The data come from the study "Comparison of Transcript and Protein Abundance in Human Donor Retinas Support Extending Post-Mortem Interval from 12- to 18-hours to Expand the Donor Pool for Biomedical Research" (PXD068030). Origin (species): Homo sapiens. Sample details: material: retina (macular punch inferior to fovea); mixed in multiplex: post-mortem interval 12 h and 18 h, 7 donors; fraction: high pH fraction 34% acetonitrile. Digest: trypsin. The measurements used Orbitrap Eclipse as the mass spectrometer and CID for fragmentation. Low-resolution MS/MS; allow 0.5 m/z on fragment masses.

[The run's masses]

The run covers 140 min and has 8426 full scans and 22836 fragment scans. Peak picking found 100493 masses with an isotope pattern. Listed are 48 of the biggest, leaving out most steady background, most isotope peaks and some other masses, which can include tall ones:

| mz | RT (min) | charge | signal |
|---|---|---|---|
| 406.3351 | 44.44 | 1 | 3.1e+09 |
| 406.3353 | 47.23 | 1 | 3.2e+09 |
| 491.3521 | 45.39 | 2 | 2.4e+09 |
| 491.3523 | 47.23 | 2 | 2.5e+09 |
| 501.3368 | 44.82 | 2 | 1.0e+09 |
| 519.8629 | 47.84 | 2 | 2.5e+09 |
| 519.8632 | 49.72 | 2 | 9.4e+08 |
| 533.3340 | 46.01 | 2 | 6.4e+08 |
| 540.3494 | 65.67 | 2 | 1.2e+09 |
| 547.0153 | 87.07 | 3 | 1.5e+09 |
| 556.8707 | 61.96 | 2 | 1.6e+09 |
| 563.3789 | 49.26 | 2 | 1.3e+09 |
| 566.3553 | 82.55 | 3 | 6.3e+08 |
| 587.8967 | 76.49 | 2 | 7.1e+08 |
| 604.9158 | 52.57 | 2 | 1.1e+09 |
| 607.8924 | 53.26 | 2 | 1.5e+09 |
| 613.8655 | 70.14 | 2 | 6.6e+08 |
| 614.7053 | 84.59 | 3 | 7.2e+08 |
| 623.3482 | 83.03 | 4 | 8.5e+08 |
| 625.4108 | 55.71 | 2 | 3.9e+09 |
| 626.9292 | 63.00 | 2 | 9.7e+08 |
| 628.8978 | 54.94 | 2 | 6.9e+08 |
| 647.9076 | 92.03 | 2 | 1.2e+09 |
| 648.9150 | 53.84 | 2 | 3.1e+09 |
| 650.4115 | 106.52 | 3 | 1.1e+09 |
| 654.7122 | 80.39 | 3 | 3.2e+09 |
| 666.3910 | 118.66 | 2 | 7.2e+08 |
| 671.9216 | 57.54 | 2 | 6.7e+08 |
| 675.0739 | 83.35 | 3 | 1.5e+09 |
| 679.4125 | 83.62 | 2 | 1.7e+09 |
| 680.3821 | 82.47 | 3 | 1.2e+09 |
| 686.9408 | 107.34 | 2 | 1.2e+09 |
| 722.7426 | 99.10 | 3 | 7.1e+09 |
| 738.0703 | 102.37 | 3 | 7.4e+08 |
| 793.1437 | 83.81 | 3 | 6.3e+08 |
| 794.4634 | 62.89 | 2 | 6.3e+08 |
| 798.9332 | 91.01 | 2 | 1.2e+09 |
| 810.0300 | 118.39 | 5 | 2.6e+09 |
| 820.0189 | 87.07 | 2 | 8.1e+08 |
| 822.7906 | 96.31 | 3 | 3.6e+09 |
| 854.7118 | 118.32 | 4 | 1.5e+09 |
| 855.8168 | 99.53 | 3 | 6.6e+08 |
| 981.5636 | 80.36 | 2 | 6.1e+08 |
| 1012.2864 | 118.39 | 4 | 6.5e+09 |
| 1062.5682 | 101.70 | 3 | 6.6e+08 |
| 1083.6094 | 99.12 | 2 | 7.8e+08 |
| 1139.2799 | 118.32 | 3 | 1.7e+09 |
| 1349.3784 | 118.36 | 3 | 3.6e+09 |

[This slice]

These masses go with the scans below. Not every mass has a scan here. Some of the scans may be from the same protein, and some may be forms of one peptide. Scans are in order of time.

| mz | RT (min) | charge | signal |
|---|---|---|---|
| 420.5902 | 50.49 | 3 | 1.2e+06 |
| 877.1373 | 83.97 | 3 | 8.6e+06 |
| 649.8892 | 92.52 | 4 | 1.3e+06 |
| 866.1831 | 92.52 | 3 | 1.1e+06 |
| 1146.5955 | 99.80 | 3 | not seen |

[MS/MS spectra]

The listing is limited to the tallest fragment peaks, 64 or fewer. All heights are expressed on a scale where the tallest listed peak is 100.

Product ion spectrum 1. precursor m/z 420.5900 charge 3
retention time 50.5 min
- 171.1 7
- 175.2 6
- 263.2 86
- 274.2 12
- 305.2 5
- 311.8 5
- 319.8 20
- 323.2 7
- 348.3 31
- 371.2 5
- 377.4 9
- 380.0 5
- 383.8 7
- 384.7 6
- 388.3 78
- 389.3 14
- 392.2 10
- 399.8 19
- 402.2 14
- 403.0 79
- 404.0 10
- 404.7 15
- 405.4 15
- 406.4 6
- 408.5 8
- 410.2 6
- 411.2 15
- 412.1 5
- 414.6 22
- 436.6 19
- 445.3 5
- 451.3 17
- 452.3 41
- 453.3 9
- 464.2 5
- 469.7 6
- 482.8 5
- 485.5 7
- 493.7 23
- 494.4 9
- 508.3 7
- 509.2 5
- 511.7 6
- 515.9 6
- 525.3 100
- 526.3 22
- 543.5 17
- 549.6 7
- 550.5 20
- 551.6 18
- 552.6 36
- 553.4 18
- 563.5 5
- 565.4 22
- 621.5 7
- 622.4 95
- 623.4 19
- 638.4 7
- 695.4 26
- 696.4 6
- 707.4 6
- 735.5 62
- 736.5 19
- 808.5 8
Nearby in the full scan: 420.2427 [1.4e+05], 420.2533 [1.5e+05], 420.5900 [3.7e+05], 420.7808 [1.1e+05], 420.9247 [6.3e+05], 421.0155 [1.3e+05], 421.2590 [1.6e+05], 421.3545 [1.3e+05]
Fragment annotation:
ion	m/z
y1 +R	175.2
y2 +V	274.2
y3 +N	388.3
y4 +H	525.3
y4++	263.2
y5 +L	638.4
y5++	319.8
y6 +G	695.4
y6++	348.3
y7 +L	808.5
y7++	404.7
b1 +(+304.21)-F	452.3
b2 +L	565.4
b3 +G	622.4
b4 +L	735.5
b5++ +H	436.6
b6++ +N	493.7
b7++ +V	543.5
y3-NH3	371.2
y4-NH3	508.3
precursor-H2O+++	414.6
y3 isotope	389.3
b1 isotope	453.3
y4 isotope	526.3
b3 isotope	623.4
y6 isotope	696.4
b4 isotope	736.5
Call: (+304.21)-FLGLHNVR
Certainty: 0.99

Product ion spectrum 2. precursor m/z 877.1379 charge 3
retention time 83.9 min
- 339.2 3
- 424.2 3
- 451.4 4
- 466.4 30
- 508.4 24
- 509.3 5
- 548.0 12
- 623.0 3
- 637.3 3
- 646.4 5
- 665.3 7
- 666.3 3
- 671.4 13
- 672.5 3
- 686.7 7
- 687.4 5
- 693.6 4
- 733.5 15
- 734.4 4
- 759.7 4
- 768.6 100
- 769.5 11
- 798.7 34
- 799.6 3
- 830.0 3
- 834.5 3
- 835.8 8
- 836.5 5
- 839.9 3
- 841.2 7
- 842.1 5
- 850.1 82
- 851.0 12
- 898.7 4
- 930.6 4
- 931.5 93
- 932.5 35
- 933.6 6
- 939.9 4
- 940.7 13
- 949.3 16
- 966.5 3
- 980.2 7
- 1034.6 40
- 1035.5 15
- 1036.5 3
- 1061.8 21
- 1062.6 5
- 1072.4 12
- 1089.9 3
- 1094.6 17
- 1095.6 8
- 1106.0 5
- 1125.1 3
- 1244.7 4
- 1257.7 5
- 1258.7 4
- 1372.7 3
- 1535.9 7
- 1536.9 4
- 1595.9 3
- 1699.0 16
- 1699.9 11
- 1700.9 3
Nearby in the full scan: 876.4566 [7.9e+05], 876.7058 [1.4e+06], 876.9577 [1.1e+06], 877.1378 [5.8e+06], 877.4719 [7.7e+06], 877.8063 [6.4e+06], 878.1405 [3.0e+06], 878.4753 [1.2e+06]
Fragment annotation:
ion	m/z
y1 +K(+304.21)	451.4
y2 +G	508.4
y3 +Y	671.4
y4 +Y	834.5
y5 +P	931.5
y5++	466.4
y6 +Y	1094.6
y6++	548.0
y7 +Y	1257.7
y10 +PLQ	1595.9
y10++	798.7
y13++ +PGF	949.3
b4	646.4
b5 +S	733.5
b8 +PGF	1034.6
b10 +PL	1244.7
b10++	623.0
b11 +Q	1372.7
b12 +Y	1535.9
b12++	768.6
b13 +Y	1699.0
b13++	850.1
b14++ +P	898.7
b15++ +Y	980.2
b16++ +Y	1061.8
y13-NH3++	940.7
y2 isotope	509.3
y3 isotope	672.5
b5 isotope	734.4
y5 isotope	932.5
b8 isotope	1035.5
y6 isotope	1095.6
y7 isotope	1258.7
b12 isotope	1536.9
b13 isotope	1699.9
Call: (+304.21)-GLGNSPGFPLQYYPYYGK(+304.21)
Certainty: 0.99

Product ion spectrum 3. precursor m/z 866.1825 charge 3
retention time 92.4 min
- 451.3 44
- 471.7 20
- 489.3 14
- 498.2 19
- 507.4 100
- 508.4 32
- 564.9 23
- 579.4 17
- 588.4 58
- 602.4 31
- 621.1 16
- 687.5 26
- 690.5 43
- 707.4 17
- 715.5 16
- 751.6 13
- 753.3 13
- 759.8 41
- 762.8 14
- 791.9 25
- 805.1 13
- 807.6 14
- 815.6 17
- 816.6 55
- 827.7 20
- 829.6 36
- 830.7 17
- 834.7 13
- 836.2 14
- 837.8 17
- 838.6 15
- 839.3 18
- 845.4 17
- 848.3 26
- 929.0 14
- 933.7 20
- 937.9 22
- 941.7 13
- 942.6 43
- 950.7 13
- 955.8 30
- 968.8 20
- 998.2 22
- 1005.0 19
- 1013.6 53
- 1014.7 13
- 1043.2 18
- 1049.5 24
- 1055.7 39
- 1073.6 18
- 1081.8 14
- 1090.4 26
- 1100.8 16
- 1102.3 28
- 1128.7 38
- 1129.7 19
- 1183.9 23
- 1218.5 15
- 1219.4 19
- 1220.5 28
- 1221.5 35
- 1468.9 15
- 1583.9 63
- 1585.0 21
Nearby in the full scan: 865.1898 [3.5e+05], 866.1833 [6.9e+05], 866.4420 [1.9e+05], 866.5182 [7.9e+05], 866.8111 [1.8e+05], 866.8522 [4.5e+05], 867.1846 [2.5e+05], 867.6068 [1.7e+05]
Fragment annotation:
ion	m/z
y1 +K(+304.21)	451.3
y2 +H	588.4
y3 +V	687.5
y4 +Q	815.6
y6 +PT	1013.6
y6++	507.4
y7 +D	1128.7
y7++	564.9
y10++ +GEV	707.4
y14++	941.7
y15++ +L	998.2
y17++ +AI	1090.4
b2 +(+304.21)-IA	489.3
b3 +I	602.4
b4 +L	715.5
b5 +N	829.6
b6 +I	942.6
b7 +I	1055.7
b8 +Q	1183.9
b9++ +G	621.1
b11 +EV	1468.9
b12 +D	1583.9
b15++ +PTQ	955.8
b16++ +V	1005.0
b17++ +H	1073.6
b5 isotope	830.7
y6 isotope	1014.7
y7 isotope	1129.7
b12 isotope	1585.0
Call: (+304.21)-IAILNIIQGEVDPTQVHK(+304.21)
Certainty: 0.99

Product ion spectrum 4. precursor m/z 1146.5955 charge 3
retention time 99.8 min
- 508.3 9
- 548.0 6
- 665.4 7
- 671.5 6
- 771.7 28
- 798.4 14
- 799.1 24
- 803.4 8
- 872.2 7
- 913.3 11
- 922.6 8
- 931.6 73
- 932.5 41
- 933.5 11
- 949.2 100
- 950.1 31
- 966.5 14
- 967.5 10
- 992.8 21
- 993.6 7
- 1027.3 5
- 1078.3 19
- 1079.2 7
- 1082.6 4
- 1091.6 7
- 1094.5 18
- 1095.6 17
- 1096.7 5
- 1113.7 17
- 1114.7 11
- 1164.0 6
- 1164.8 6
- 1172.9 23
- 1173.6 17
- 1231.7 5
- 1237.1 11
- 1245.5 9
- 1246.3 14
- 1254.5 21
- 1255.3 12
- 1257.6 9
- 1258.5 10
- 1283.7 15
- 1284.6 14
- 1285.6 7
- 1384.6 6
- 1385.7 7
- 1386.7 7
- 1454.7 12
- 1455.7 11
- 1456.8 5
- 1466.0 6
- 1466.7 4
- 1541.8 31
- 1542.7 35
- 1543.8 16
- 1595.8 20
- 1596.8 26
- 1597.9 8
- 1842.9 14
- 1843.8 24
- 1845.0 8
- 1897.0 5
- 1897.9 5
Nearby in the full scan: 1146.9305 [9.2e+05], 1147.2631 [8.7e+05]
Against scan 2, this peptide measures about 808.37 Da heavier. Recurring here: that scan's y3, y5, y6, y6++, y7, y10, y10++ and y13++. Shifted by that mass, divided by the ion's charge: scan 2's b4 to 1454.7 (b11 here), b5 to 1541.8 (b12 here), b8 to 1842.9 (b15 here), b10++ to 1027.3 (b17++ here), b12++ to 1172.9 (b19++ here).
Fragment annotation:
ion	m/z
y2 +GK(+304.21)	508.3
y3 +Y	671.5
y5 +PY	931.6
y6 +Y	1094.5
y6++	548.0
y7 +Y	1257.6
y8 +Q	1385.7
y10 +PL	1595.8
y10++	798.4
y11++ +F	872.2
y13 +PG	1897.0
y13++	949.2
y14++ +S	992.8
y16++ +GN	1078.3
y19++ +FGL	1237.1
b5	803.4
b6 +Y	966.5
b7 +F	1113.7
b9 +GL	1283.7
b11 +GN	1454.7
b12 +S	1541.8
b12++	771.7
b15 +PGF	1842.9
b17++ +PL	1027.3
b19++ +QY	1172.9
b20++ +Y	1254.5
b23++ +PYY	1466.0
y5 isotope	932.5
b6 isotope	967.5
b7 isotope	1114.7
b9 isotope	1284.6
y8 isotope	1386.7
b11 isotope	1455.7
b12 isotope	1542.7
y13 isotope	1897.9
Call: (+304.21)-VGNVEYFGLGNSPGFPLQYYPYYGK(+304.21)
Certainty: 0.99

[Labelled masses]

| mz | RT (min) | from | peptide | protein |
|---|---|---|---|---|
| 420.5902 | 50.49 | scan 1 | (+304.21)-FLGLHNVR | DARS1 |
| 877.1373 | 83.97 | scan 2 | (+304.21)-GLGNSPGFPLQYYPYYGK(+304.21) | ATP1B1 |
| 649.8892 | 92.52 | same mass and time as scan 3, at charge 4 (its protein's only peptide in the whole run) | (+304.21)-IAILNIIQGEVDPTQVHK(+304.21) | TUBG1 (or a close relative) (rests on one peptide) |
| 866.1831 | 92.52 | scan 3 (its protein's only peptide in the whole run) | (+304.21)-IAILNIIQGEVDPTQVHK(+304.21) | TUBG1 (or a close relative) (rests on one peptide) |
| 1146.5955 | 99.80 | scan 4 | (+304.21)-VGNVEYFGLGNSPGFPLQYYPYYGK(+304.21) | ATP1B1 |

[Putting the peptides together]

- Scans 2 and 4: 2 peptides of Sodium/potassium-transporting ATPase subunit beta-1 (ATP1B1, P05026). These scans cover residues 224-248 of its 303 residues.